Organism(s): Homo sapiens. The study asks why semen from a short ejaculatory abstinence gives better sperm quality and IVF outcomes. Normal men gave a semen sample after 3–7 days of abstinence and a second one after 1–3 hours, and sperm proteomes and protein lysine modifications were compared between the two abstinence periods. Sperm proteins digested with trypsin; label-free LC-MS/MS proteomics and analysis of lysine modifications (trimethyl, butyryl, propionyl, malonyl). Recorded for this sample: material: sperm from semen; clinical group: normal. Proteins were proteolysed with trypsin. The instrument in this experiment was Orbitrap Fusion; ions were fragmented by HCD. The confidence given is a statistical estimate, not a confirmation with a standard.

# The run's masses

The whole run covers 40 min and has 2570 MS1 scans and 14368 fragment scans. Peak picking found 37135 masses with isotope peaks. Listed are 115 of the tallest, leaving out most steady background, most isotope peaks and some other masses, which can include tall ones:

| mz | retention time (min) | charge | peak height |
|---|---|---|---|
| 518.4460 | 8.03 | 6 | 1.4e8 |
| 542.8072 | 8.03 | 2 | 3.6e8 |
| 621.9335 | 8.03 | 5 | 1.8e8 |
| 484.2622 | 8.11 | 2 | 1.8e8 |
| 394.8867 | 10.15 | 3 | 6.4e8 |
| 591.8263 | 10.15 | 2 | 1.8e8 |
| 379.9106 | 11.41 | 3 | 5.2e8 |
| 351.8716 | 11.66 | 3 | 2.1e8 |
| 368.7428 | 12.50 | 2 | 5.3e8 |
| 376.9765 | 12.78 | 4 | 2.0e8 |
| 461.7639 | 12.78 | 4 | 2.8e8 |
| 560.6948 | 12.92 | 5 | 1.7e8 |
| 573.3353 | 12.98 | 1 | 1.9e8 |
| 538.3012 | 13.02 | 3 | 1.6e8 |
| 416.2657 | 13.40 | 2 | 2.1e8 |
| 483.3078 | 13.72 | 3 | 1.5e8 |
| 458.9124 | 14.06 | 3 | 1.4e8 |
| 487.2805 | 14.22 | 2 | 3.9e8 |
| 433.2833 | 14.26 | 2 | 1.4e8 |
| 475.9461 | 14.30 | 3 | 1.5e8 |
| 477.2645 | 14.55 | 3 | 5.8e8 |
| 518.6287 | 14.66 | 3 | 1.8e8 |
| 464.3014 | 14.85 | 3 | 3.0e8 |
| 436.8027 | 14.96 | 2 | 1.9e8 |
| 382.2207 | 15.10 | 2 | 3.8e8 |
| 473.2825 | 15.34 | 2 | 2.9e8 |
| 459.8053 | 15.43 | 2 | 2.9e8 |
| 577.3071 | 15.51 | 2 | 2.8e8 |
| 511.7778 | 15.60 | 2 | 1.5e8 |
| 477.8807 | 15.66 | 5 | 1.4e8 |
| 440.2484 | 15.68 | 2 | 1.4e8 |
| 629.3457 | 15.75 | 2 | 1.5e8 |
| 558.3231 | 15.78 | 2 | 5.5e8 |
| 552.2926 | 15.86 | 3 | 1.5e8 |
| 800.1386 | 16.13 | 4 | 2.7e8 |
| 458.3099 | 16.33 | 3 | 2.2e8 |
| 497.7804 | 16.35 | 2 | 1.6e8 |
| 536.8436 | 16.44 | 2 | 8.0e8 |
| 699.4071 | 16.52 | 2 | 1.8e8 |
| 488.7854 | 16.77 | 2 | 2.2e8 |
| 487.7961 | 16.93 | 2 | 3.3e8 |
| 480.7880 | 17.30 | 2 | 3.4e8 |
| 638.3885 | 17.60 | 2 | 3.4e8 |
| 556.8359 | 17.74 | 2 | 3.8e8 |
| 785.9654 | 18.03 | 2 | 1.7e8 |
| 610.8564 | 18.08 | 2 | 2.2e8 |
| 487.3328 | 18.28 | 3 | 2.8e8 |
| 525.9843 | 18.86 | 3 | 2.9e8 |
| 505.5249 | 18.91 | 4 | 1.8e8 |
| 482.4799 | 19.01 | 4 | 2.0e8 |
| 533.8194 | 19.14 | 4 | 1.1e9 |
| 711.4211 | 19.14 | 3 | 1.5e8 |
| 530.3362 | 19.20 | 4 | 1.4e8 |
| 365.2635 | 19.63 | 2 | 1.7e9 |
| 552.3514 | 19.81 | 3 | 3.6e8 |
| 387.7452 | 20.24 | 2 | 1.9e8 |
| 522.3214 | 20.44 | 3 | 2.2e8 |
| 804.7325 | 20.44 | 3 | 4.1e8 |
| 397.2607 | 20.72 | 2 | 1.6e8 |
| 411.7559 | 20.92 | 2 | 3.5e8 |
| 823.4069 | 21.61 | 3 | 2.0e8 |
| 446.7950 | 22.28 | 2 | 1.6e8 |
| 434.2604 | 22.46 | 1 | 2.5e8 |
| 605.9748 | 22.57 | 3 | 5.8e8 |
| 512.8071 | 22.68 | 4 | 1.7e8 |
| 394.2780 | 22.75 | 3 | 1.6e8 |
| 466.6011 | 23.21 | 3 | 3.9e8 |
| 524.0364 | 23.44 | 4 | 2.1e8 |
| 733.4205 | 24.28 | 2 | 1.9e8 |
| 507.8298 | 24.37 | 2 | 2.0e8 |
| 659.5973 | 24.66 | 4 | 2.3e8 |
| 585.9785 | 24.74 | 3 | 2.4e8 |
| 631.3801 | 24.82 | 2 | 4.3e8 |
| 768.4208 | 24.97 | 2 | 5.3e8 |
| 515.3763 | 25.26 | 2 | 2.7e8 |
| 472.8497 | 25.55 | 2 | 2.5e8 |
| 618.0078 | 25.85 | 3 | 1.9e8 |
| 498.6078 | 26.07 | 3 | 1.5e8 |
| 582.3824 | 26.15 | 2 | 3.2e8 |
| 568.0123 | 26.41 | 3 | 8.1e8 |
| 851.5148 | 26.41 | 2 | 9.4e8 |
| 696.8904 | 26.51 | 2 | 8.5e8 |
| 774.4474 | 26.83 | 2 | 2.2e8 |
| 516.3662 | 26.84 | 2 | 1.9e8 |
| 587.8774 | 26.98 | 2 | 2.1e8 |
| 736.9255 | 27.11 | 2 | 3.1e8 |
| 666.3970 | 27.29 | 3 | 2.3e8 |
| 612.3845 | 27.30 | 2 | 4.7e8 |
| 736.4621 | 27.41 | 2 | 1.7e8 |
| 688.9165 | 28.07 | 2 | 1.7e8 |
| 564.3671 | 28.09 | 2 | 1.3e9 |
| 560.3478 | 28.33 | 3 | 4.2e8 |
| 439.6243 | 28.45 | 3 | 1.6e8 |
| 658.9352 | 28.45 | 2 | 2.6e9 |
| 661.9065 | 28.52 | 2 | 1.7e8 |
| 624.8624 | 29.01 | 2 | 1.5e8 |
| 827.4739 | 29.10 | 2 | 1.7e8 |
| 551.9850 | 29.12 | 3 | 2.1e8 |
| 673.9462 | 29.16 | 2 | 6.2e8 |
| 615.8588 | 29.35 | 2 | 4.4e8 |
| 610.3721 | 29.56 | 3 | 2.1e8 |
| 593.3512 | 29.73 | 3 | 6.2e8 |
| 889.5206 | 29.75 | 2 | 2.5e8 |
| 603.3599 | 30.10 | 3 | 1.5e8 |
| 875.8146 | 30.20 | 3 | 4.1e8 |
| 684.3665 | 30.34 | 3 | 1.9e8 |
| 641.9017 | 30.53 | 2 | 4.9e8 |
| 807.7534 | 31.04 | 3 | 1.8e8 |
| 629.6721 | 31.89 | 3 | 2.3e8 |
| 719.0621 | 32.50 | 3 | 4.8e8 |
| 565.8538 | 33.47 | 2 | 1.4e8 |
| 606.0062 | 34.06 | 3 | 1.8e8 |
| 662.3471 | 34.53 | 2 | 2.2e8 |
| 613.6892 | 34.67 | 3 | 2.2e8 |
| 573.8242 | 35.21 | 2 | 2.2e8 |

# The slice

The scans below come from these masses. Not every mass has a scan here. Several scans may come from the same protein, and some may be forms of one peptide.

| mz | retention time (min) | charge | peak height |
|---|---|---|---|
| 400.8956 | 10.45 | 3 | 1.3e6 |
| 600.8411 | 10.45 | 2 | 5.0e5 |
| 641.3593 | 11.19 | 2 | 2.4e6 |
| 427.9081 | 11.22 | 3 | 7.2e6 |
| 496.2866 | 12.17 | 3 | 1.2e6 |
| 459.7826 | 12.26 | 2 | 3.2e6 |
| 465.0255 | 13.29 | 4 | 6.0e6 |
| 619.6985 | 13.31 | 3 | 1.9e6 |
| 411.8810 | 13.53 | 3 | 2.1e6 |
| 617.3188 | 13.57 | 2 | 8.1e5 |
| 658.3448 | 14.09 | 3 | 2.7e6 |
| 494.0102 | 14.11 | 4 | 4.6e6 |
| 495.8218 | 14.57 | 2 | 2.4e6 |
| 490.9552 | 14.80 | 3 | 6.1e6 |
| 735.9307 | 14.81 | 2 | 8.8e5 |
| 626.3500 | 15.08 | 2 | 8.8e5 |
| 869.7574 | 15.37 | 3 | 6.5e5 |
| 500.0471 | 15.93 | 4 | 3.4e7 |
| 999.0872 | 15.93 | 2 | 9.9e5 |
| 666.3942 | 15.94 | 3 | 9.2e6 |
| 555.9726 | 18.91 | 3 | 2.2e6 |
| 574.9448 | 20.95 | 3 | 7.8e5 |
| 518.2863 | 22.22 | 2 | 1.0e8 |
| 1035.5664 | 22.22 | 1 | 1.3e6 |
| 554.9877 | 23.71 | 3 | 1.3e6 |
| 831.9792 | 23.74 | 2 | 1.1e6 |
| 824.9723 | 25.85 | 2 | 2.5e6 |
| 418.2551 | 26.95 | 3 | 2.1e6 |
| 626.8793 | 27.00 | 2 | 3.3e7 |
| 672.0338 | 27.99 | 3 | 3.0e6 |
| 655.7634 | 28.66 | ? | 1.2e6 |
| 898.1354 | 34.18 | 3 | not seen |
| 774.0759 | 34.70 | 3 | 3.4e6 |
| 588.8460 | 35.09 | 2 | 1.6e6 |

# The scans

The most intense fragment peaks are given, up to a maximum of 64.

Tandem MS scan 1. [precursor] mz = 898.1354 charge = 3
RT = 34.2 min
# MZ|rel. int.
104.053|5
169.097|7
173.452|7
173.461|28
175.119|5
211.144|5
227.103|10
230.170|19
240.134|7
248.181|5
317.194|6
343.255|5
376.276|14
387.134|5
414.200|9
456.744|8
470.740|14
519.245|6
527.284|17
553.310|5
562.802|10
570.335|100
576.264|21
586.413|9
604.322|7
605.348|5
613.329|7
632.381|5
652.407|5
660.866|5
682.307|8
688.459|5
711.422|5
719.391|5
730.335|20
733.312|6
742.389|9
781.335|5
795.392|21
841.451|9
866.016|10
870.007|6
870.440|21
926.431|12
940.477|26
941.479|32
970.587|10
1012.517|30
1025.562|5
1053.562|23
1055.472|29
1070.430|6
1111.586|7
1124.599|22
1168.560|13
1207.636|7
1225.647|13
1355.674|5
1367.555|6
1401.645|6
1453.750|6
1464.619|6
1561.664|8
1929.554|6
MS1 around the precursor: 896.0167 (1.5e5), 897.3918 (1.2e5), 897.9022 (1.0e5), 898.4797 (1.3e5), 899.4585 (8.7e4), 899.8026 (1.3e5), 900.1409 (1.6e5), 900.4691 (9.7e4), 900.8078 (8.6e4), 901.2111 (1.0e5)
Putative peptide: (tmt)-EGC(cam)PGPLLATLDQVAAGAGDPGVAAR
Match confidence: very strong
Source protein: L-fucose kinase (FCSK, Q8N0W3)
Labelled peaks: 175.12 y1; 211.14 internal-PL; 230.17 tag ion; 317.19 y3; 414.20 internal-DQVA; 553.31 y6-17; 570.34 y6; 576.26 b3; 730.34 b5; 742.39 y8; 870.44 y10; 940.48 b7; 941.48 y11; 1012.52 y12; 1025.56 a8; 1053.56 b8; 1111.59 y13; 1124.60 b9; 1207.64 b10-18; 1225.65 b10; 1453.75 b12

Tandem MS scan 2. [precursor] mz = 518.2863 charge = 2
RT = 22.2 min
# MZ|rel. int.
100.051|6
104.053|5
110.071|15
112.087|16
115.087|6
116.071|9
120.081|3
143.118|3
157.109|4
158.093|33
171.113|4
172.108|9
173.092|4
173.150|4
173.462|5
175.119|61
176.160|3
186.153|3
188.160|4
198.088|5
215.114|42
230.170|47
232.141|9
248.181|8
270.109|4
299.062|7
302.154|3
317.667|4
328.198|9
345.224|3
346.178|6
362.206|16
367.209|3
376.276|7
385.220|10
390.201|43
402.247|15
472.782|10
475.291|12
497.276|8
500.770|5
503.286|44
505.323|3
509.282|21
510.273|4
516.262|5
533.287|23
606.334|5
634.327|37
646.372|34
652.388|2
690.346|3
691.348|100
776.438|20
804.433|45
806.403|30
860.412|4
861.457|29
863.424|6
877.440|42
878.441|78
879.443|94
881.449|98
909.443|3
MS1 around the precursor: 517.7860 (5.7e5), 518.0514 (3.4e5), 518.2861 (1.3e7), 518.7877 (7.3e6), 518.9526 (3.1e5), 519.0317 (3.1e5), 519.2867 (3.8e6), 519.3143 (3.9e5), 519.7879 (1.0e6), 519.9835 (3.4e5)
Putative peptide: (tmt)-C(cam)LMGLGR
Match confidence: very strong
Source protein: Beta-defensin 129 (DEFB129, Q9H1M3)
Labelled peaks: 104.05 M immonium; 112.09 R-17 immonium; 143.12 internal-GL-28; 157.11 y1-18; 158.09 y1-17; 171.11 internal-GL; 175.12 y1; 215.11 y2-17; 230.17 tag ion; 232.14 y2; 302.15 internal-LMG; 328.20 y3-17; 345.22 y3; 362.21 a1; 385.22 y4-17; 390.20 b1; 402.25 y4; 475.29 a2; 503.29 b2; 509.28 precursor-18^2; 516.26 y5-17; 533.29 y5; 606.33 a3; 634.33 b3; 646.37 y6; 691.35 b4; 776.44 a5; 804.43 b5; 861.46 b6

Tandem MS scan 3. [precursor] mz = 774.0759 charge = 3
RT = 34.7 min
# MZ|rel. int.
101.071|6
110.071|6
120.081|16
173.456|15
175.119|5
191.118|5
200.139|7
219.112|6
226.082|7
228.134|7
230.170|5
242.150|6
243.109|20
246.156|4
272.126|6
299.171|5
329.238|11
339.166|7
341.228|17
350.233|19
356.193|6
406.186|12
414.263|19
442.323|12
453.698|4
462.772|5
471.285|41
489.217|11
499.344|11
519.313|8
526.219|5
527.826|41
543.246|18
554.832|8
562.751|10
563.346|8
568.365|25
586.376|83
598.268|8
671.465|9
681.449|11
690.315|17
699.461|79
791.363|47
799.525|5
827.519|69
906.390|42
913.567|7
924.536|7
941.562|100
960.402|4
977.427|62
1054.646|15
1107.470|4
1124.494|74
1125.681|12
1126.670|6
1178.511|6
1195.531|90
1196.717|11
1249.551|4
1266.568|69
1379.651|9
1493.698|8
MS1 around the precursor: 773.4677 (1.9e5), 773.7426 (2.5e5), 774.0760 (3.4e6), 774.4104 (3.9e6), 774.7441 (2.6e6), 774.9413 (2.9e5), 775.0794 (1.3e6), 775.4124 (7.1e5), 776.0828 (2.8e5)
Putative peptide: (tmt)-VLGSLQNLAAFADTFHC(cam)AR
Match confidence: very strong
Source protein: Membrane metallo-endopeptidase-like 1 (MMEL1, Q495T6)
Labelled peaks: 101.07 Q immonium; 110.07 H immonium; 120.08 F immonium; 175.12 y1; 191.12 internal-AF-28; 200.14 internal-NL-28; 219.11 internal-AF; 228.13 internal-NL; 230.17 tag ion; 242.15 internal-LQ; 243.11 internal-QN; 246.16 y2; 272.13 y4^2; 299.17 internal-NLA; 329.24 b1; 356.19 internal-LQN; 406.19 y3; 442.32 b2; 453.70 y7^2; 489.22 y8^2; 499.34 b3; 526.22 y4-17; 543.25 y4; 562.75 y9^2; 568.37 b4-18; 586.38 b4; 598.27 y10^2; 671.47 a5; 681.45 b5-18; 690.32 y5; 699.46 b5; 791.36 y6; 799.53 a6; 827.52 b6; 906.39 y7; 913.57 a7; 924.54 b7-17; 941.56 b7; 960.40 y8-17; 977.43 y8; 1054.65 b8; 1107.47 y9-17; 1124.49 y9; 1125.68 b9; 1178.51 y10-17; 1195.53 y10; 1196.72 b10; 1249.55 y11-17; 1266.57 y11; 1379.65 y12; 1493.70 y13

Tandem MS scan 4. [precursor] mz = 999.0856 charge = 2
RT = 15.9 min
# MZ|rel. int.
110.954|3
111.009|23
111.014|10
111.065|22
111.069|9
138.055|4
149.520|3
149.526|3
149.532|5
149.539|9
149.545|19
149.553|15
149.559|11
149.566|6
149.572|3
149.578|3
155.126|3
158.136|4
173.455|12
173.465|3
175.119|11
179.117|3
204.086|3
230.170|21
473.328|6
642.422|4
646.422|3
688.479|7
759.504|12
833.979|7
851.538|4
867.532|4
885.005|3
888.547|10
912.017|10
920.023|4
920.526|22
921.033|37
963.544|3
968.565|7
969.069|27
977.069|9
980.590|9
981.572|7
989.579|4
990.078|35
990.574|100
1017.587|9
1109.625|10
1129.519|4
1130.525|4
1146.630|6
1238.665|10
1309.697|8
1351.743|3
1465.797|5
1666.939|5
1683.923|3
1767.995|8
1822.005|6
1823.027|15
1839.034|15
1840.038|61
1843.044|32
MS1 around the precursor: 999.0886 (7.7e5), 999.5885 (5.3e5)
Putative peptide: (tmt)-TK(tmt)YEEEINK(tmt)R
Match confidence: very strong
Source protein: Keratin, type II cytoskeletal 4 (KRT4, P19013) (or a close relative), a common contaminant
Labelled peaks: 175.12 y1; 230.17 tag ion; 646.42 y3; 688.48 b2; 759.50 y4; 833.98 y9^2; 851.54 b3; 888.55 y5; 963.54 b4-17; 980.59 b4; 990.08 precursor-18^2; 990.57 precursor-17^2; 1017.59 y6; 1109.63 b5; 1146.63 y7; 1238.67 b6; 1309.70 y8; 1351.74 b7; 1465.80 b8; 1666.94 y9

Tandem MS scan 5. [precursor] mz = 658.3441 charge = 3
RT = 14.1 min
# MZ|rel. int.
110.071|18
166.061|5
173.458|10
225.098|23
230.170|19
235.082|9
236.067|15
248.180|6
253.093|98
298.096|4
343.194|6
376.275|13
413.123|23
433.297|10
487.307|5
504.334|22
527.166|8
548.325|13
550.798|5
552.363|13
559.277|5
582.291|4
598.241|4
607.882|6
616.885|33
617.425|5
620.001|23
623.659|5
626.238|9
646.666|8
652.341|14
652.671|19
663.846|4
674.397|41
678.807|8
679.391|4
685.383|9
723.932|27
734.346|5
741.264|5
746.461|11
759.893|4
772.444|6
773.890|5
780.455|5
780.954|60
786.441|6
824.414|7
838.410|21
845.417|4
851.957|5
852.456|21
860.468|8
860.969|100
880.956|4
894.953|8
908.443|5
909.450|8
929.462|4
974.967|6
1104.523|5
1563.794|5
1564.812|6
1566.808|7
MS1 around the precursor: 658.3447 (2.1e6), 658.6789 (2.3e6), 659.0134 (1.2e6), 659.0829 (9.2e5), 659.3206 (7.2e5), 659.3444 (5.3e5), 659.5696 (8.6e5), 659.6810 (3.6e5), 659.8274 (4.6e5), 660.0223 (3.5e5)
Putative peptide: DHC(cam)NVDEK(tmt)EIQK(tmt)
Match confidence: very strong
Source protein: Beta-defensin 129 (DEFB129, Q9H1M3)
Labelled peaks: 110.07 H immonium; 225.10 a2; 230.17 tag ion; 235.08 b2-18; 253.09 b2; 298.10 internal-HC(cam); 376.28 y1; 413.12 b3; 487.31 y2-17; 504.33 y2; 527.17 b4; 552.36 y5^2; 598.24 a5; 607.88 y6-18^2; 616.89 y6^2; 620.00 y11^3; 626.24 b5; 652.34 precursor-18^3; 652.67 precursor-17^3; 674.40 y7^2; 678.81 b9^2; 723.93 y8^2; 741.26 b6; 746.46 y4; 772.44 y9-17^2; 780.95 y9^2; 851.96 y10-18^2; 852.46 y10-17^2; 860.97 y10^2

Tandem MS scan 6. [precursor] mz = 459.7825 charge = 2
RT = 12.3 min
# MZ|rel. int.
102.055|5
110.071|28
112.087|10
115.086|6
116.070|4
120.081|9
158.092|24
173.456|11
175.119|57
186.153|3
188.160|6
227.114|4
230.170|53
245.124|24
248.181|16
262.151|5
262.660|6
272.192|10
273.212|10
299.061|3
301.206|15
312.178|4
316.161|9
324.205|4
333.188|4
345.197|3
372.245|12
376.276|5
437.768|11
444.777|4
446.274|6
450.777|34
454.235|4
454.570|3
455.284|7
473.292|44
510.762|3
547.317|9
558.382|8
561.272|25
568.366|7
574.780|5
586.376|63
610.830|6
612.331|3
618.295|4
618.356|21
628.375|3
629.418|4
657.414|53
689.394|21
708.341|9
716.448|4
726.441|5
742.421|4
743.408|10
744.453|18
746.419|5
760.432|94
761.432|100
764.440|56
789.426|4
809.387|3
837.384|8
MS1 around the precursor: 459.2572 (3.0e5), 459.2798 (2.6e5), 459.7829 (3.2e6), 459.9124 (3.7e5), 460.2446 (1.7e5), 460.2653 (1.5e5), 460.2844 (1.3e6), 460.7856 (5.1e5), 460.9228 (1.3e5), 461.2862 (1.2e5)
Putative peptide: (tmt)-AATLASR
Match confidence: very strong
Source protein: L-fucose kinase (FCSK, Q8N0W3)
Labelled peaks: 112.09 R-17 immonium; 158.09 y1-17; 175.12 y1; 230.17 tag ion; 245.12 y2-17; 262.15 y2; 273.21 a1; 301.21 b1; 316.16 y3-17; 333.19 y3; 372.25 b2; 446.27 y4; 450.78 precursor-18^2; 455.28 b3-18; 473.29 b3; 547.32 y5; 558.38 a4; 568.37 b4-18; 586.38 b4; 618.36 y6; 629.42 a5; 657.41 b5; 726.44 b6-18

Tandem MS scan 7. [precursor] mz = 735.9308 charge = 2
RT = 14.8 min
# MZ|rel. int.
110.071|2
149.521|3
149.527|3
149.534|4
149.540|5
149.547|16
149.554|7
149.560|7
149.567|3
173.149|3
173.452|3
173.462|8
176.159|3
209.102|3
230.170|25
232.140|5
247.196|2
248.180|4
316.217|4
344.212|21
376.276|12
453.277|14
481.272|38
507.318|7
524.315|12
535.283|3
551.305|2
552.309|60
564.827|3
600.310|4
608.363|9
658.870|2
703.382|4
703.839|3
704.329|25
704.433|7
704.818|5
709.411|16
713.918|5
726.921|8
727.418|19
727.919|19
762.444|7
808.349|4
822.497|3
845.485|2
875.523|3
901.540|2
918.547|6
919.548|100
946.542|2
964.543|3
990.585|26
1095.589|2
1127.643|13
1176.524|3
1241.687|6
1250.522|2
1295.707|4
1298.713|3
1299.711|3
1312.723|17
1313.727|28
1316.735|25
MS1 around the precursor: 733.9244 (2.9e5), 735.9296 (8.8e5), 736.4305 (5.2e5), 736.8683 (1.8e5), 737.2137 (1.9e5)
Putative peptide: (tmt)-NHAPITTMK(tmt)
Match confidence: very strong
Source protein: Semaphorin-3C (SEMA3C, Q99985)
Labelled peaks: 110.07 H immonium; 209.10 internal-HA; 230.17 tag ion; 316.22 a1; 344.21 b1; 376.28 y1; 453.28 a2; 481.27 b2; 507.32 y2; 524.32 a3; 535.28 b3-17; 552.31 b3; 608.36 y3; 709.41 y4; 726.92 precursor-18^2; 727.42 precursor-17^2; 727.92 precursor-17^2 M+1; 762.44 b5; 822.50 y5; 845.49 b6-18; 901.54 y6-18; 919.55 y6; 964.54 b7; 990.59 y7; 1095.59 b8; 1127.64 y8

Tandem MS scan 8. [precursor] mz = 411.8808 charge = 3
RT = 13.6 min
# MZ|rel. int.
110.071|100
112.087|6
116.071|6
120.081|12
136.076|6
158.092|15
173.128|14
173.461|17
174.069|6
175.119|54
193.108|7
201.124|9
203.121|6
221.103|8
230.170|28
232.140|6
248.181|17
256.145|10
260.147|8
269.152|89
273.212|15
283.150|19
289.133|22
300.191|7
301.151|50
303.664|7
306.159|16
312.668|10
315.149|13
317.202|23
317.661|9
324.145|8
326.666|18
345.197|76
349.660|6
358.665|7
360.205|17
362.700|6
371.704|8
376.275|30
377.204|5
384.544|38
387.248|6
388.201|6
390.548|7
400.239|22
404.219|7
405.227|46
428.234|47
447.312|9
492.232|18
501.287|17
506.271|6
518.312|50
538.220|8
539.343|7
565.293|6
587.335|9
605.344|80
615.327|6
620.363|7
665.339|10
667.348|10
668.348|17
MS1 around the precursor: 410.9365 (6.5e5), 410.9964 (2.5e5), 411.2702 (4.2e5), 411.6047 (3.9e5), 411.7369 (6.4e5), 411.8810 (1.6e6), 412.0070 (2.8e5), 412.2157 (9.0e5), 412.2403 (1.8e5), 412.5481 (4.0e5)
Putative peptide: (tmt)-DM(ox)HSLVMR
Match confidence: very strong
Source protein: SPRY domain-containing protein 7 (SPRYD7, Q5W111)
Labelled peaks: 110.07 H immonium; 112.09 R-17 immonium; 158.09 y1-17; 173.13 internal-SL-28; 175.12 y1; 201.12 internal-SL; 230.17 tag ion; 289.13 y2-17; 300.19 internal-SLV; 306.16 y2; 315.15 b3^2; 317.20 a1; 345.20 b1; 349.66 b4-18^2; 358.67 b4^2; 362.70 y6-18^2; 371.70 y6^2; 388.20 y3-17; 390.55 precursor-64^3; 405.23 y3; 428.23 b2-64; 492.23 b2; 501.29 y4-17; 518.31 y4; 565.29 b3-64; 587.34 y5-18; 605.34 y5

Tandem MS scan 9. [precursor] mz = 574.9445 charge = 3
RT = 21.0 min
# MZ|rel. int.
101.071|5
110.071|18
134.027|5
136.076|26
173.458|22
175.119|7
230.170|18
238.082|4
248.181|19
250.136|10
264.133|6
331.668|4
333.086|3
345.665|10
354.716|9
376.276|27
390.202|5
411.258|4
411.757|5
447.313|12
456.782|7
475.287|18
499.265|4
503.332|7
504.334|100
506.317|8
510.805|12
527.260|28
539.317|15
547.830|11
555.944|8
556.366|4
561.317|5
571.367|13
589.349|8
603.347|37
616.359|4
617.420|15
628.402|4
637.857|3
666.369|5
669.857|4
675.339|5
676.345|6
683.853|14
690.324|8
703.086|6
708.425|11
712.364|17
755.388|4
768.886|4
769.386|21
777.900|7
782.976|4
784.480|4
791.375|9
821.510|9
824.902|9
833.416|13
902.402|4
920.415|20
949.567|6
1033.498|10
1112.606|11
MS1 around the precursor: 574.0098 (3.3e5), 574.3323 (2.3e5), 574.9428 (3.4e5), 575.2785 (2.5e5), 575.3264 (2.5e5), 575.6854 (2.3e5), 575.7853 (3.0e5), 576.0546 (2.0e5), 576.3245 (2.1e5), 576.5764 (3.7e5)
Putative peptide: (tmt)-C(cam)HYIEDDC(cam)LLR
Match confidence: very strong
Source protein: ATP synthase subunit s, mitochondrial (DMAC2L, Q99766)
Labelled peaks: 110.07 H immonium; 136.08 Y immonium; 175.12 y1; 230.17 tag ion; 264.13 b2^2; 345.67 b3^2; 390.20 b1; 499.27 a2; 527.26 b2; 561.32 y4; 676.35 y5; 690.32 b3; 791.38 y6; 902.40 y7-18; 920.42 y7; 1033.50 y8

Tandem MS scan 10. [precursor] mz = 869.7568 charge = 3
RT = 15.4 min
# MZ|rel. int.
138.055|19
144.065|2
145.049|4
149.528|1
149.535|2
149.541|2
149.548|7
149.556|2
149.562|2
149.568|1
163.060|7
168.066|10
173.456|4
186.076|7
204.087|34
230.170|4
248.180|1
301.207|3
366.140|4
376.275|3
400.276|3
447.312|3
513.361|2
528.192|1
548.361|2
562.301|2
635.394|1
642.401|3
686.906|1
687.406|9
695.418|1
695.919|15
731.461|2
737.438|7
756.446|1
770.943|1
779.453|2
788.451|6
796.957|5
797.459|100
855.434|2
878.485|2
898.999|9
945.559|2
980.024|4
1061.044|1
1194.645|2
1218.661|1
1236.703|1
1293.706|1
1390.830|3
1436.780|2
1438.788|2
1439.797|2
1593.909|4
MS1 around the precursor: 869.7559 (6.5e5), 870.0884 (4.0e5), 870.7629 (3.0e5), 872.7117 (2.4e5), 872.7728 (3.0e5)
Putative peptide: (tmt)-AVLEN(HexNAc2Hex5)STAK(tmt)
Match confidence: strong
Source protein: Membrane metallo-endopeptidase-like 1 (MMEL1, Q495T6)
Labelled peaks: 138.06 HexNAc fragment; 144.07 HexNAc fragment; 168.07 HexNAc-2H2O; 186.08 HexNAc-H2O; 204.09 HexNAc; 230.17 tag ion; 301.21 b1; 366.14 HexHexNAc; 376.28 y1; 400.28 b2; 447.31 y2; 513.36 b3; 528.19 Hex2HexNAc; 548.36 y3; 635.39 y4; 642.40 b4; 695.92 Y0^2; 756.45 b5; 797.46 Y1^2; 878.49 y6; 899.00 Y2^2; 980.02 Y3^2; 1061.04 Y4^2; 1390.83 Y0; 1593.91 Y1

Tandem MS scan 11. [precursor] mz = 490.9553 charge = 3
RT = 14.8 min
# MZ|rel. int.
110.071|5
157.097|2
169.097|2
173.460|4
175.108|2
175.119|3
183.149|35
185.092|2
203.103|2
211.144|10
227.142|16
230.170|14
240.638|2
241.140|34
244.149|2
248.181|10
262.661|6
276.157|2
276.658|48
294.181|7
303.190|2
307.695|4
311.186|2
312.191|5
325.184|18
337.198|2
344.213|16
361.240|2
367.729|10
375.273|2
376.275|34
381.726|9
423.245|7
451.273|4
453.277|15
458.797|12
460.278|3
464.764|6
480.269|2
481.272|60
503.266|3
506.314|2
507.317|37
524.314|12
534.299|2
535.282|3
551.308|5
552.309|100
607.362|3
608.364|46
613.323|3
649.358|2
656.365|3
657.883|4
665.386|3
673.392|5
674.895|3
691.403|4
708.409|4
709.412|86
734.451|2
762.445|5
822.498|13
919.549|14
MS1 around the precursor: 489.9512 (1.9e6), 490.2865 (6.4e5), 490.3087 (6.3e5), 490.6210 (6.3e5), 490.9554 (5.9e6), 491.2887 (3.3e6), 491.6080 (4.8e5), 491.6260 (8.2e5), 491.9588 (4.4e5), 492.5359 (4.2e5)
Same neutral mass as scan 7, in a different charge state and at about the same time. Shared peaks include scan 7's b3, b5, y1, y2, y3, y4, y5 and y6.
Putative peptide: (tmt)-NHAPITTMK(tmt)
Match confidence: very strong
Source protein: Semaphorin-3C (SEMA3C, Q99985)
Labelled peaks: 110.07 H immonium; 169.10 internal-AP; 175.11 internal-TT-28; 183.15 internal-PI-28; 185.09 internal-TT-18; 203.10 internal-TT; 211.14 internal-PI; 230.17 tag ion; 241.14 b2^2; 276.66 b3^2; 294.18 internal-PIT-18; 312.19 internal-PIT; 325.18 b4^2; 344.21 b1; 376.28 y1; 381.73 b5^2; 423.25 b6-18^2; 451.27 y6-18^2; 453.28 a2; 460.28 y6^2; 481.27 b2; 507.32 y2; 524.31 a3; 534.30 b3-18; 535.28 b3-17; 552.31 b3; 608.36 y3; 649.36 b4; 691.40 y4-18; 709.41 y4; 734.45 a5; 762.45 b5; 822.50 y5; 919.55 y6

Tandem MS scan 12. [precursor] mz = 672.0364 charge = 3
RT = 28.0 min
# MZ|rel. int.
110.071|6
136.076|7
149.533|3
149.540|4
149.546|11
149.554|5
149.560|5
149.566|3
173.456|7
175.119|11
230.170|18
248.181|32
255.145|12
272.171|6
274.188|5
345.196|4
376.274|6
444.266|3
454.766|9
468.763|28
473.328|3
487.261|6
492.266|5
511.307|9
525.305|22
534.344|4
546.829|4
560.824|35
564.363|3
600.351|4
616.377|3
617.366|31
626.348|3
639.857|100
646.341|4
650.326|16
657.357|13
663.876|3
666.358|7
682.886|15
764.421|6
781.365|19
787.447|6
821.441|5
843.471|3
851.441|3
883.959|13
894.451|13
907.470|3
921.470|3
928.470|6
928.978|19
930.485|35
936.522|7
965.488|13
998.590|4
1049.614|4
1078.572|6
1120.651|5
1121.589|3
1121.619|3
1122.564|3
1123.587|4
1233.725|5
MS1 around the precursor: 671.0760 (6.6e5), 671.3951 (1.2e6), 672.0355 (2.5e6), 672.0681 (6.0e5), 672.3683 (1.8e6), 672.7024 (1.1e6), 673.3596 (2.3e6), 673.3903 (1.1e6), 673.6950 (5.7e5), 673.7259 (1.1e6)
Putative peptide: (tmt)-DSPHLDAITATESAK(tmt)
Match confidence: weak
Other possibilities: (tmt)-DSPHDLAITATESAK(tmt) - very weak
The peaks leave doubt about the order of one residue pair.
Source protein: Tudor domain-containing protein 15 (TDRD15, B5MCY1), if the peptide is right
Labelled peaks for the first candidate: 110.07 H immonium; 230.17 tag ion; 345.20 b1; 376.27 y1; 468.76 y7^2; 525.31 y8^2; 534.34 y3; 560.82 y9^2; 666.36 precursor-17^3; 894.45 b6; 936.52 y7; 965.49 b7; 1078.57 b8

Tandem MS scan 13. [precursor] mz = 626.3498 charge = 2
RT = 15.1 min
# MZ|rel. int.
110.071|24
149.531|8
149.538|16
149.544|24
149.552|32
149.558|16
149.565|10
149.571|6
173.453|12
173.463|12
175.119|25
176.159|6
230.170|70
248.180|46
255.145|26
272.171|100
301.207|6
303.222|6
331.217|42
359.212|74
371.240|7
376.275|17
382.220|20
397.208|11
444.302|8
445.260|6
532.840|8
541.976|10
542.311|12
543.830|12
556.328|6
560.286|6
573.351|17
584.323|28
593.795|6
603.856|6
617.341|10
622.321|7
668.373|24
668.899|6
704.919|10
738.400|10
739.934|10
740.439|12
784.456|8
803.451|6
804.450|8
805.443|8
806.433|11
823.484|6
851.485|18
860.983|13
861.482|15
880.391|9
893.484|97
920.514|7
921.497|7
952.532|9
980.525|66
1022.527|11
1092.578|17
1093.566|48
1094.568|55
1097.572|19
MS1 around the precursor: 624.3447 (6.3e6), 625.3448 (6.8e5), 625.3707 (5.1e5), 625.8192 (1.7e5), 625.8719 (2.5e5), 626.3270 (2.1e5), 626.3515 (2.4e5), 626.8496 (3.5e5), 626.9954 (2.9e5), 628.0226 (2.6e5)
Putative peptide: (tmt)-EPQPGLEPR
Match confidence: very strong
Source protein: Mitogen-activated protein kinase kinase kinase 6 (MAP3K6, O95382)
Labelled peaks: 175.12 y1; 230.17 tag ion; 255.15 y2-17; 272.17 y2; 331.22 a1; 359.21 b1; 397.21 internal-PGLE; 556.33 a3; 584.32 b3; 617.34 precursor-18^2; 622.32 internal-PQPGLE; 668.37 y6; 738.40 b5; 823.48 a6; 851.49 b6; 893.48 y8; 952.53 a7; 980.53 b7

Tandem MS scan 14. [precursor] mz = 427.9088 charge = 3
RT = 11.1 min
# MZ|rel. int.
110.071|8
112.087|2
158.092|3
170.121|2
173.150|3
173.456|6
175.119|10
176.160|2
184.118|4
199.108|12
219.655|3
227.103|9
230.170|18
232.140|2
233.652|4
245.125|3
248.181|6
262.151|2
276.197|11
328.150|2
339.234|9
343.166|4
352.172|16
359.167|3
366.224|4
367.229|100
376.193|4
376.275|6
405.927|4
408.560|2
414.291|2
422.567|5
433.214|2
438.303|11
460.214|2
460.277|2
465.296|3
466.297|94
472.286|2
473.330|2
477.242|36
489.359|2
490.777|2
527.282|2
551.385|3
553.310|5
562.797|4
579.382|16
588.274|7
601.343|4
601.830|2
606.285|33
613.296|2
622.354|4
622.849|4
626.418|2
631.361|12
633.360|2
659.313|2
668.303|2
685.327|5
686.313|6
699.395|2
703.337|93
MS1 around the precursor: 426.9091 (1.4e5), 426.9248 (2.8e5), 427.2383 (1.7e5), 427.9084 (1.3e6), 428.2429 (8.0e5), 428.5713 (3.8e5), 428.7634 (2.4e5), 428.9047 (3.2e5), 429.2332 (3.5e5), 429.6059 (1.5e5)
Putative peptide: (tmt)-HVIPETNSR
Match confidence: very strong
Source protein: Membrane metallo-endopeptidase-like 1 (MMEL1, Q495T6)
Labelled peaks: 110.07 H immonium; 112.09 R-17 immonium; 158.09 y1-17; 175.12 y1; 184.12 b1^2; 199.11 internal-PE-28; 227.10 internal-PE; 230.17 tag ion; 233.65 b2^2; 245.13 y2-17; 262.15 y2; 328.15 internal-PET; 339.23 a1; 343.17 y6-18^2; 352.17 y6^2; 359.17 y3-17; 367.23 b1; 376.19 y3; 438.30 a2; 460.21 y4-17; 466.30 b2; 477.24 y4; 551.39 a3; 579.38 b3; 588.27 y5-18; 606.29 y5; 685.33 y6-18; 686.31 y6-17; 703.34 y6

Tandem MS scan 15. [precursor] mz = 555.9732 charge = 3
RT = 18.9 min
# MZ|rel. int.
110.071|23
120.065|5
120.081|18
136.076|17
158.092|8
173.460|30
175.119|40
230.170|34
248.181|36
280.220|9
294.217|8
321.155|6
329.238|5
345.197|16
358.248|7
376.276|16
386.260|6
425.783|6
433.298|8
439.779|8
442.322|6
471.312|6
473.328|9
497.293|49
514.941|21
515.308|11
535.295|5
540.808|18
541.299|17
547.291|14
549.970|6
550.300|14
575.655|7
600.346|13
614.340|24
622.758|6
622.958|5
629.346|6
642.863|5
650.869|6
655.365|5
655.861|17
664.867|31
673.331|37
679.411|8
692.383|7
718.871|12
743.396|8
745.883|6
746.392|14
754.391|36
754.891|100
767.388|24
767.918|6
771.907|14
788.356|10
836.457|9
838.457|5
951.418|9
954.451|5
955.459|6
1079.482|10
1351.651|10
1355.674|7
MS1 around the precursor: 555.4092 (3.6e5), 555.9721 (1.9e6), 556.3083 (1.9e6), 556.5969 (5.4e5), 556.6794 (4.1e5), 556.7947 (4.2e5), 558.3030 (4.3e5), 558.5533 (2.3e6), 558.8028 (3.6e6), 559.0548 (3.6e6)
Putative peptide: (tmt)-K(tmt)QYDSFTYR
Match confidence: very strong
Source protein: Transmembrane emp24 domain-containing protein 3 (TMED3, Q9Y3Q3)
Labelled peaks: 120.08 F immonium; 136.08 Y immonium; 158.09 y1-17; 175.12 y1; 230.17 tag ion; 294.22 b1^2; 321.16 y2-17; 358.25 b2^2; 439.78 b3^2; 497.29 b4^2; 540.81 b5^2; 549.97 precursor-18^3; 550.30 precursor-17^3; 614.34 b6^2; 655.86 b7-18^2; 664.87 b7^2; 673.33 y5; 746.39 b8^2; 788.36 y6; 951.42 y7; 1079.48 y8

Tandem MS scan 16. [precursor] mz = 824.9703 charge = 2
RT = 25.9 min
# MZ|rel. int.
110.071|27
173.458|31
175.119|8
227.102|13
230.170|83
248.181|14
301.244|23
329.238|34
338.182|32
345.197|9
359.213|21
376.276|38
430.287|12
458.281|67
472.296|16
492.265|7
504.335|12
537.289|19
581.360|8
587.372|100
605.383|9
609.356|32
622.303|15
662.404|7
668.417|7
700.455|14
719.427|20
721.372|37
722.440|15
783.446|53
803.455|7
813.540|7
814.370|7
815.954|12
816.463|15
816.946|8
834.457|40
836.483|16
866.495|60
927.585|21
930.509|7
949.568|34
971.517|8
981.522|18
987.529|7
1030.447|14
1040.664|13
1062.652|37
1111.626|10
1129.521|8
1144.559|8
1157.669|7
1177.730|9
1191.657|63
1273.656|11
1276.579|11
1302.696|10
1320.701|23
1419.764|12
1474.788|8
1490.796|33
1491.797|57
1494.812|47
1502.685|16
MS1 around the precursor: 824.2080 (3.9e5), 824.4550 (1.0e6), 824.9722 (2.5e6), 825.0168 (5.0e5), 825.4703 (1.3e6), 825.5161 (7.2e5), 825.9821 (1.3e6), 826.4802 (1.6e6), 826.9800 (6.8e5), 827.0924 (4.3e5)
Putative peptide: (tmt)-VEPLDFGGTQK(tmt)
Match confidence: very strong
Source protein: Beta-hexosaminidase subunit beta (HEXB, P07686)
Labelled peaks: 227.10 internal-EP; 230.17 tag ion; 301.24 a1; 329.24 b1; 376.28 y1; 430.29 a2; 458.28 b2; 504.34 y2; 587.37 y3-18; 605.38 y3; 662.40 y4; 668.42 b4; 719.43 y5; 783.45 b5; 816.46 precursor-17^2; 866.50 y6; 930.51 b6; 981.52 y7; 987.53 b7; 1191.66 y9; 1273.66 b10; 1302.70 y10-18; 1320.70 y10
Another precursor seems to contribute: (tmt)-ELHINLIPNK(tmt) [z=2] - 472.30 b2; 609.36 b3; 700.46 y4; 722.44 b4; 813.54 y5; 836.48 b5; 927.59 y6; 949.57 b6; 1040.66 y7; 1062.65 b7; 1177.73 y8

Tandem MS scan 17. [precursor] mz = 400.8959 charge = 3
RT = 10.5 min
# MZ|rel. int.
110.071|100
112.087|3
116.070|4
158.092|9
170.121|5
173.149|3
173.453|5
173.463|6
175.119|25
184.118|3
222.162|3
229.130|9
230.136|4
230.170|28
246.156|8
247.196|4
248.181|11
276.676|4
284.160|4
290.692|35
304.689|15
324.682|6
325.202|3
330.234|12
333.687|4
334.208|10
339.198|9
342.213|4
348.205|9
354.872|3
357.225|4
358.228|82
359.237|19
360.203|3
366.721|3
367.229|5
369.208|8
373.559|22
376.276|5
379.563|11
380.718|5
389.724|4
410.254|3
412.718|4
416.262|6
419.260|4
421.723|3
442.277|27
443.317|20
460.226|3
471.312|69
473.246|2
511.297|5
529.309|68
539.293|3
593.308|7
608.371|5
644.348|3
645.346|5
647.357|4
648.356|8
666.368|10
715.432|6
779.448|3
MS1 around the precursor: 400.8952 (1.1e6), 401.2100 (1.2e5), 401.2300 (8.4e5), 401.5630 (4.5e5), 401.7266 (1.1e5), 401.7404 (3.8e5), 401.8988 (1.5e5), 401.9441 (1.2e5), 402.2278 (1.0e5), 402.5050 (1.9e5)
Putative peptide: (tmt)-QIHSM(ox)IAR
Match confidence: very strong
Source protein: Semaphorin-3C (SEMA3C, Q99985)
Labelled peaks: 110.07 H immonium; 112.09 R-17 immonium; 158.09 y1-17; 175.12 y1; 229.13 y2-17; 230.17 tag ion; 246.16 y2; 304.69 b3^2; 330.23 a1; 339.20 b4-18^2; 342.21 y3-17; 348.21 b4^2; 358.23 b1; 359.24 y3; 379.56 precursor-64^3; 412.72 b5-18^2; 421.72 b5^2; 442.28 y4-64; 443.32 a2; 471.31 b2; 529.31 y5-64; 593.31 y5; 608.37 b3; 666.37 y6-64; 779.45 y7-64

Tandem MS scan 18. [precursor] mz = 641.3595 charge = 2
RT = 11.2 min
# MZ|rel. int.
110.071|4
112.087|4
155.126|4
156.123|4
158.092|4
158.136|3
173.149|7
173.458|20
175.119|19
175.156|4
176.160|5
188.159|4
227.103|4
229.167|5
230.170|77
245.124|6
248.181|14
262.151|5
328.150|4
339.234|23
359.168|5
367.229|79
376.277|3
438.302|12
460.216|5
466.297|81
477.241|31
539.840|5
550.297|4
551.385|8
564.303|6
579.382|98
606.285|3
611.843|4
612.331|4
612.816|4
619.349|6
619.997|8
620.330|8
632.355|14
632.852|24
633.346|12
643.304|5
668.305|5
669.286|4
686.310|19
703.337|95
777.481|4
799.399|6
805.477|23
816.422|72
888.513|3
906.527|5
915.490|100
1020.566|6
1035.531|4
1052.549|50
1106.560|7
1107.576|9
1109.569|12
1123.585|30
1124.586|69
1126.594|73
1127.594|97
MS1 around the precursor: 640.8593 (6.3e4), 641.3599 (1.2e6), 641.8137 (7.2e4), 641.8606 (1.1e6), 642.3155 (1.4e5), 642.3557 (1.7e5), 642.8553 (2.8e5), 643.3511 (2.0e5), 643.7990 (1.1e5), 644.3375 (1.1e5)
The same neutral mass as scan 14, at another charge and at about the same time. Shared peaks include scan 14's b1, b2, b3, y1, y2, y4, y5 and y6.
Putative peptide: (tmt)-HVIPETNSR
Match confidence: very strong
Source protein: Membrane metallo-endopeptidase-like 1 (MMEL1, Q495T6)
Labelled peaks: 110.07 H immonium; 112.09 R-17 immonium; 158.09 y1-17; 175.12 y1; 227.10 internal-PE; 230.17 tag ion; 245.12 y2-17; 262.15 y2; 328.15 internal-PET; 339.23 a1; 359.17 y3-17; 367.23 b1; 438.30 a2; 460.22 y4-17; 466.30 b2; 477.24 y4; 551.39 a3; 579.38 b3; 606.29 y5; 632.36 precursor-18^2; 632.85 precursor-17^2; 686.31 y6-17; 703.34 y6; 777.48 a5; 799.40 y7-17; 805.48 b5; 816.42 y7; 888.51 b6-18; 906.53 b6; 915.49 y8; 1020.57 b7

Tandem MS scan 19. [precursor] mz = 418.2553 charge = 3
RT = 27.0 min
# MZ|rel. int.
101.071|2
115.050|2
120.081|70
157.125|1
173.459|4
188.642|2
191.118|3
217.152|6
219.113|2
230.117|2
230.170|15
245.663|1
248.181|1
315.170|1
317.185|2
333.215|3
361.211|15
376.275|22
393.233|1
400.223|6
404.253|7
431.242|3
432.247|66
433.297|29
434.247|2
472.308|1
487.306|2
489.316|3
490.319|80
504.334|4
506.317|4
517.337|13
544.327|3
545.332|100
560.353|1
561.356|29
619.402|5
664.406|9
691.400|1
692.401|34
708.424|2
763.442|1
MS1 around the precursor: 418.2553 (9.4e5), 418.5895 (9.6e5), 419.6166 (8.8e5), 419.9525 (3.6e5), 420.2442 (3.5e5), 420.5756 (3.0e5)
Putative peptide: (tmt)-MALFAGGK(tmt)
Match confidence: very strong
Source protein: Transmembrane emp24 domain-containing protein 4 (TMED4, Q7Z7H5)
Labelled peaks: 115.05 internal-GG; 120.08 F immonium; 188.64 y1^2; 191.12 internal-FA-28; 217.15 y2^2; 219.11 internal-FA; 230.17 tag ion; 245.66 y3^2; 333.22 a1; 361.21 b1; 376.28 y1; 404.25 a2; 432.25 b2; 433.30 y2; 472.31 y3-18; 490.32 y3; 517.34 a3; 544.33 y4-17; 545.33 b3; 561.36 y4; 664.41 a4; 691.40 y5-17; 692.40 b4; 708.42 y5; 763.44 b5

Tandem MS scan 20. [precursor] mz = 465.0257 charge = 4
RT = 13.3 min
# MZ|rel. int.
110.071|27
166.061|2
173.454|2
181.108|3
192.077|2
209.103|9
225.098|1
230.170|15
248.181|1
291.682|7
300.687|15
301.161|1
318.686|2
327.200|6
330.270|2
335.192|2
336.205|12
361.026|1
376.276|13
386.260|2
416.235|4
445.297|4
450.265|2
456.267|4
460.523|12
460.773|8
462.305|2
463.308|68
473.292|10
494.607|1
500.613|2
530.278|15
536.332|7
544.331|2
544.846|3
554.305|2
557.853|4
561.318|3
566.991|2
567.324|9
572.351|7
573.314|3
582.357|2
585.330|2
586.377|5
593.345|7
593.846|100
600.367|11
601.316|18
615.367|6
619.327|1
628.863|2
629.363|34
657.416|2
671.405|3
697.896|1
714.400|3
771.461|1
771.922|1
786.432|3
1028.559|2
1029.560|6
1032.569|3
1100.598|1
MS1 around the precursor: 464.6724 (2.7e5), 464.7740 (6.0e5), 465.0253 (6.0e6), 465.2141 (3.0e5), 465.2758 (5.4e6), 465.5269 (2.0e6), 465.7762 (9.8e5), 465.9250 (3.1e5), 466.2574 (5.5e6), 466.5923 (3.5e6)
Putative peptide: (tmt)-GENALK(tmt)DAHSK(tmt)
Match confidence: very strong
Source protein: Keratin, type II cytoskeletal 4 (KRT4, P19013) (or a close relative), a common contaminant
Labelled peaks: 110.07 H immonium; 181.11 internal-AH-28; 209.10 internal-AH; 225.10 internal-HS; 230.17 tag ion; 291.68 y3-18^2; 300.69 y3^2; 327.20 y4-18^2; 336.21 y4^2; 376.28 y1; 416.24 b2; 445.30 y2-18; 460.52 precursor-18^4; 460.77 precursor-17^4; 463.31 y2; 473.29 internal-K(tmt)D; 494.61 b10^3; 530.28 b3; 536.33 b6^2; 544.33 internal-K(tmt)DA; 572.35 y6^2; 582.36 y3-18; 585.33 b7-17^2; 586.38 internal-LK(tmt)D; 593.85 b7^2; 600.37 y3; 601.32 b4; 629.36 b8^2; 657.42 internal-ALK(tmt)D; 671.41 y4; 697.90 b9^2; 714.40 b5; 786.43 y5

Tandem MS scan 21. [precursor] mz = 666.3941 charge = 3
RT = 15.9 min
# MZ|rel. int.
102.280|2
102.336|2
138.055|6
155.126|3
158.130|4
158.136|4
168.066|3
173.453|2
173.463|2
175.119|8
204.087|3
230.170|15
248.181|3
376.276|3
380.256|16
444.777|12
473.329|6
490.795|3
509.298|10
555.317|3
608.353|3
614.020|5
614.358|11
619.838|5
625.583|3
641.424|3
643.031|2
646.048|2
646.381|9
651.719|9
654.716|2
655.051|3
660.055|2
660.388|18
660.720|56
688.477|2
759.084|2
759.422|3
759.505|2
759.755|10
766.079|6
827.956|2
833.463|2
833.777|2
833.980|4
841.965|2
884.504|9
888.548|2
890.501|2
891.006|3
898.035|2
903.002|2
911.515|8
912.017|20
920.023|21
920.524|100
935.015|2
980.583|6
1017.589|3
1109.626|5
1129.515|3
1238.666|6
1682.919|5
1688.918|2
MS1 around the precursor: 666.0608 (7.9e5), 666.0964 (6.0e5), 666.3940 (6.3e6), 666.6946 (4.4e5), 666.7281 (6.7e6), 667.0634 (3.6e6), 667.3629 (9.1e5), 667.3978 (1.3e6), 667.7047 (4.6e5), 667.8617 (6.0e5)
Same neutral mass as scan 4, at another charge and at about the same time. The peaks in common include that scan's b4, b5, b6, y1, y4, y5, y6 and y9^2.
Putative peptide: (tmt)-TK(tmt)YEEEINK(tmt)R
Match confidence: very strong
Source protein: Keratin, type II cytoskeletal 4 (KRT4, P19013) (or a close relative), a common contaminant
Labelled peaks: 175.12 y1; 230.17 tag ion; 380.26 y4^2; 444.78 y5^2; 490.80 b4^2; 509.30 y6^2; 555.32 b5^2; 619.84 b6^2; 660.39 precursor-18^3; 660.72 precursor-17^3; 688.48 b2; 759.51 y4; 833.98 y9^2; 888.55 y5; 980.58 b4; 1017.59 y6; 1109.63 b5; 1238.67 b6

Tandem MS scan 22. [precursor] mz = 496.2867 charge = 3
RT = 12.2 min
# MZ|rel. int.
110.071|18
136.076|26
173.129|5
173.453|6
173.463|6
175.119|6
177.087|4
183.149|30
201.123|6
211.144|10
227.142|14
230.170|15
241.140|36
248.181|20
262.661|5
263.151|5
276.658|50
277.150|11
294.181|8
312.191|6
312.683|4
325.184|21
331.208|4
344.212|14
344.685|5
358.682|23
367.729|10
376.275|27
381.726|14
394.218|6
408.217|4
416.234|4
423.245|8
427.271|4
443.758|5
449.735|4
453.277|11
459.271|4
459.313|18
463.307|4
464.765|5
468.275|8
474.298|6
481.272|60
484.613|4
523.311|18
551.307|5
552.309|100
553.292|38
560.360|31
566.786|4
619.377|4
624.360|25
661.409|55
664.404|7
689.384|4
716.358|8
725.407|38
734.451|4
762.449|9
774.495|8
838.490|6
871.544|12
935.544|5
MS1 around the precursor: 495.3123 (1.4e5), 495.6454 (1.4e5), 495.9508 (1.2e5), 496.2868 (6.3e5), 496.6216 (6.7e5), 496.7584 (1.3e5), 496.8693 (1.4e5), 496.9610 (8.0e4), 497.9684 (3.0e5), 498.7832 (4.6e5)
Against scan 7, the neutral mass is about 15.99 Da heavier. Recurring here: that scan's b1, b2, b3, b5 and y1. Shifted by that mass: that scan's y2 to 523.31, y3 to 624.36, y4 to 725.41, y5 to 838.49, y6 to 935.54.
Putative peptide: (tmt)-NHAPITTM(ox)K(tmt)
Match confidence: very strong
Source protein: Semaphorin-3C (SEMA3C, Q99985)
Labelled peaks: 110.07 H immonium; 183.15 internal-PI-28; 211.14 internal-PI; 230.17 tag ion; 241.14 b2^2; 276.66 b3^2; 294.18 internal-PIT-18; 312.19 internal-PIT; 312.68 y3^2; 325.18 b4^2; 344.21 b1; 376.28 y1; 381.73 b5^2; 423.25 b6-18^2; 453.28 a2; 459.27 y6-18^2; 459.31 y2-64; 468.28 y6^2; 481.27 b2; 523.31 y2; 552.31 b3; 560.36 y3-64; 624.36 y3; 661.41 y4-64; 725.41 y4; 734.45 a5; 762.45 b5; 774.50 y5-64; 838.49 y5; 871.54 y6-64; 935.54 y6

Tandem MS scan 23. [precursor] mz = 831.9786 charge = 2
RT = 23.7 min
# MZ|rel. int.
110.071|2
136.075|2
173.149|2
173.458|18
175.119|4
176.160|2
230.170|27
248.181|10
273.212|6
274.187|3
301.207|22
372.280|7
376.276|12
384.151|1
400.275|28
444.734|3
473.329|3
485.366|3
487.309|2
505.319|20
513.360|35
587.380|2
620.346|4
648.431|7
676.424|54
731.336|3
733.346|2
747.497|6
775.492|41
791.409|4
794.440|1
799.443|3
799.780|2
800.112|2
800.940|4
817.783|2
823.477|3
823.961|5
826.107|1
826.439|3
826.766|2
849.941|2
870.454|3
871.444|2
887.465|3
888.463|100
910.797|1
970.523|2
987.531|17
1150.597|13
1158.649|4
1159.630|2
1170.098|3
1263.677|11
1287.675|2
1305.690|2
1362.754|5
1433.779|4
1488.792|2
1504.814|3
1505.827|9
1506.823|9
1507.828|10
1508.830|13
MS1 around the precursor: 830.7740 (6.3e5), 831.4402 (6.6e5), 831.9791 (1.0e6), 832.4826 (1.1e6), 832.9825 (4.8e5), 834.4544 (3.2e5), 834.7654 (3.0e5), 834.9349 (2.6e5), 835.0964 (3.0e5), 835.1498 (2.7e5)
Putative peptide: (tmt)-AVLYVPGNDEK(tmt)
Match confidence: very strong
Source protein: Citramalyl-CoA lyase, mitochondrial (CLYBL, Q8N0X4)
Labelled peaks: 136.08 Y immonium; 230.17 tag ion; 273.21 a1; 301.21 b1; 372.28 a2; 376.28 y1; 384.15 internal-PGND; 400.28 b2; 444.73 y6^2; 485.37 a3; 487.31 y2-18; 505.32 y2; 513.36 b3; 620.35 y3; 648.43 a4; 676.42 b4; 747.50 a5; 775.49 b5; 791.41 y5; 870.45 y6-18; 871.44 y6-17; 888.46 y6; 987.53 y7; 1150.60 y8; 1263.68 y9; 1287.68 b10; 1362.75 y10

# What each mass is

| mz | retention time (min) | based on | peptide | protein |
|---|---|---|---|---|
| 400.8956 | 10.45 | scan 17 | (tmt)-QIHSM(ox)IAR | SEMA3C |
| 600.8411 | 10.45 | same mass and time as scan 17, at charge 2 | (tmt)-QIHSM(ox)IAR | SEMA3C |
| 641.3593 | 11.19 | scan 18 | (tmt)-HVIPETNSR | MMEL1 |
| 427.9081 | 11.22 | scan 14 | (tmt)-HVIPETNSR | MMEL1 |
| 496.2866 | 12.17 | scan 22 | (tmt)-NHAPITTM(ox)K(tmt) | SEMA3C |
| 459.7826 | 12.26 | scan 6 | (tmt)-AATLASR | FCSK |
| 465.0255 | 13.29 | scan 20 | (tmt)-GENALK(tmt)DAHSK(tmt) | KRT4 (or a close relative), a contaminant |
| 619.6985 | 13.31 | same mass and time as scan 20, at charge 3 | (tmt)-GENALK(tmt)DAHSK(tmt) | KRT4 (or a close relative), a contaminant |
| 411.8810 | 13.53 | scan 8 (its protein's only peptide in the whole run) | (tmt)-DM(ox)HSLVMR | SPRYD7 (rests on one peptide) |
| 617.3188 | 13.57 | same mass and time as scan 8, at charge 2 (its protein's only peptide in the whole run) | (tmt)-DM(ox)HSLVMR | SPRYD7 (rests on one peptide) |
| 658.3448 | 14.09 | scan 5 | DHC(cam)NVDEK(tmt)EIQK(tmt) | DEFB129 |
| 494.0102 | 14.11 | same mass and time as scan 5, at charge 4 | DHC(cam)NVDEK(tmt)EIQK(tmt) | DEFB129 |
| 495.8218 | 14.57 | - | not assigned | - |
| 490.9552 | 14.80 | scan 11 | (tmt)-NHAPITTMK(tmt) | SEMA3C |
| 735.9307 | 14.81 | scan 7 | (tmt)-NHAPITTMK(tmt) | SEMA3C |
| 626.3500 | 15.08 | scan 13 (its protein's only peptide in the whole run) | (tmt)-EPQPGLEPR | MAP3K6 (rests on one peptide) |
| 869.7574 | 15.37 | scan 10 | (tmt)-AVLEN(HexNAc2Hex5)STAK(tmt) | MMEL1 |
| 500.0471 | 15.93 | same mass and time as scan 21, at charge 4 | (tmt)-TK(tmt)YEEEINK(tmt)R | KRT4 (or a close relative), a contaminant |
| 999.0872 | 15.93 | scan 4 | (tmt)-TK(tmt)YEEEINK(tmt)R | KRT4 (or a close relative), a contaminant |
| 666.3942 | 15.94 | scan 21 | (tmt)-TK(tmt)YEEEINK(tmt)R | KRT4 (or a close relative), a contaminant |
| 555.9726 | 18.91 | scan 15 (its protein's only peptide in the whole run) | (tmt)-K(tmt)QYDSFTYR | TMED3 (rests on one peptide) |
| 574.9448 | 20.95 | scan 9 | (tmt)-C(cam)HYIEDDC(cam)LLR | DMAC2L |
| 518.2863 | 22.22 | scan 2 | (tmt)-C(cam)LMGLGR | DEFB129 |
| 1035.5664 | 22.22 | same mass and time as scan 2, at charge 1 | (tmt)-C(cam)LMGLGR | DEFB129 |
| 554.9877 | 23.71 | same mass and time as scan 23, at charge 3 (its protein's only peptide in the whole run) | (tmt)-AVLYVPGNDEK(tmt) | CLYBL (rests on one peptide) |
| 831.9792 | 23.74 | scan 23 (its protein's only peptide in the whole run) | (tmt)-AVLYVPGNDEK(tmt) | CLYBL (rests on one peptide) |
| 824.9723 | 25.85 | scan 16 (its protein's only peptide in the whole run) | (tmt)-VEPLDFGGTQK(tmt) | HEXB (rests on one peptide) |
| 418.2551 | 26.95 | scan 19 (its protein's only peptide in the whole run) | (tmt)-MALFAGGK(tmt) | TMED4 (rests on one peptide) |
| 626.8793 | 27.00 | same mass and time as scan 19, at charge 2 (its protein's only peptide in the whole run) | (tmt)-MALFAGGK(tmt) | TMED4 (rests on one peptide) |
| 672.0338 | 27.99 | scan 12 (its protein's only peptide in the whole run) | (tmt)-DSPHLDAITATESAK(tmt) (uncertain) | TDRD15, if the peptide is right (rests on one peptide) |
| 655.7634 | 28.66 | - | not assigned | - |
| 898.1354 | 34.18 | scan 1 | (tmt)-EGC(cam)PGPLLATLDQVAAGAGDPGVAAR | FCSK |
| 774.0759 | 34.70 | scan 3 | (tmt)-VLGSLQNLAAFADTFHC(cam)AR | MMEL1 |
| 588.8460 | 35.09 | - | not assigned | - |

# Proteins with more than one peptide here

- Scans 1 and 6: 2 peptides of L-fucose kinase (FCSK, Q8N0W3). These scans cover residues 540-546 and 580-605 of its 1084 residues.
- Scans 2 and 5: 2 peptides of Beta-defensin 129 (DEFB129, Q9H1M3). These scans cover residues 27-33 and 36-47 of its 183 residues.
- Scans 3, 10, 14 and 18: 3 peptides of Membrane metallo-endopeptidase-like 1 (MMEL1, Q495T6). These scans cover residues 127-135, 152-160 and 748-766 of its 779 residues.
- Scans 4, 20 and 21: 2 peptides of Keratin, type II cytoskeletal 4 (KRT4, P19013), a common contaminant. These scans cover residues 225-234 and 390-400 of its 520 residues.
- Scans 7, 11, 17 and 22: 2 peptides of Semaphorin-3C (SEMA3C, Q99985). These scans cover residues 257-264 and 482-490 of its 751 residues.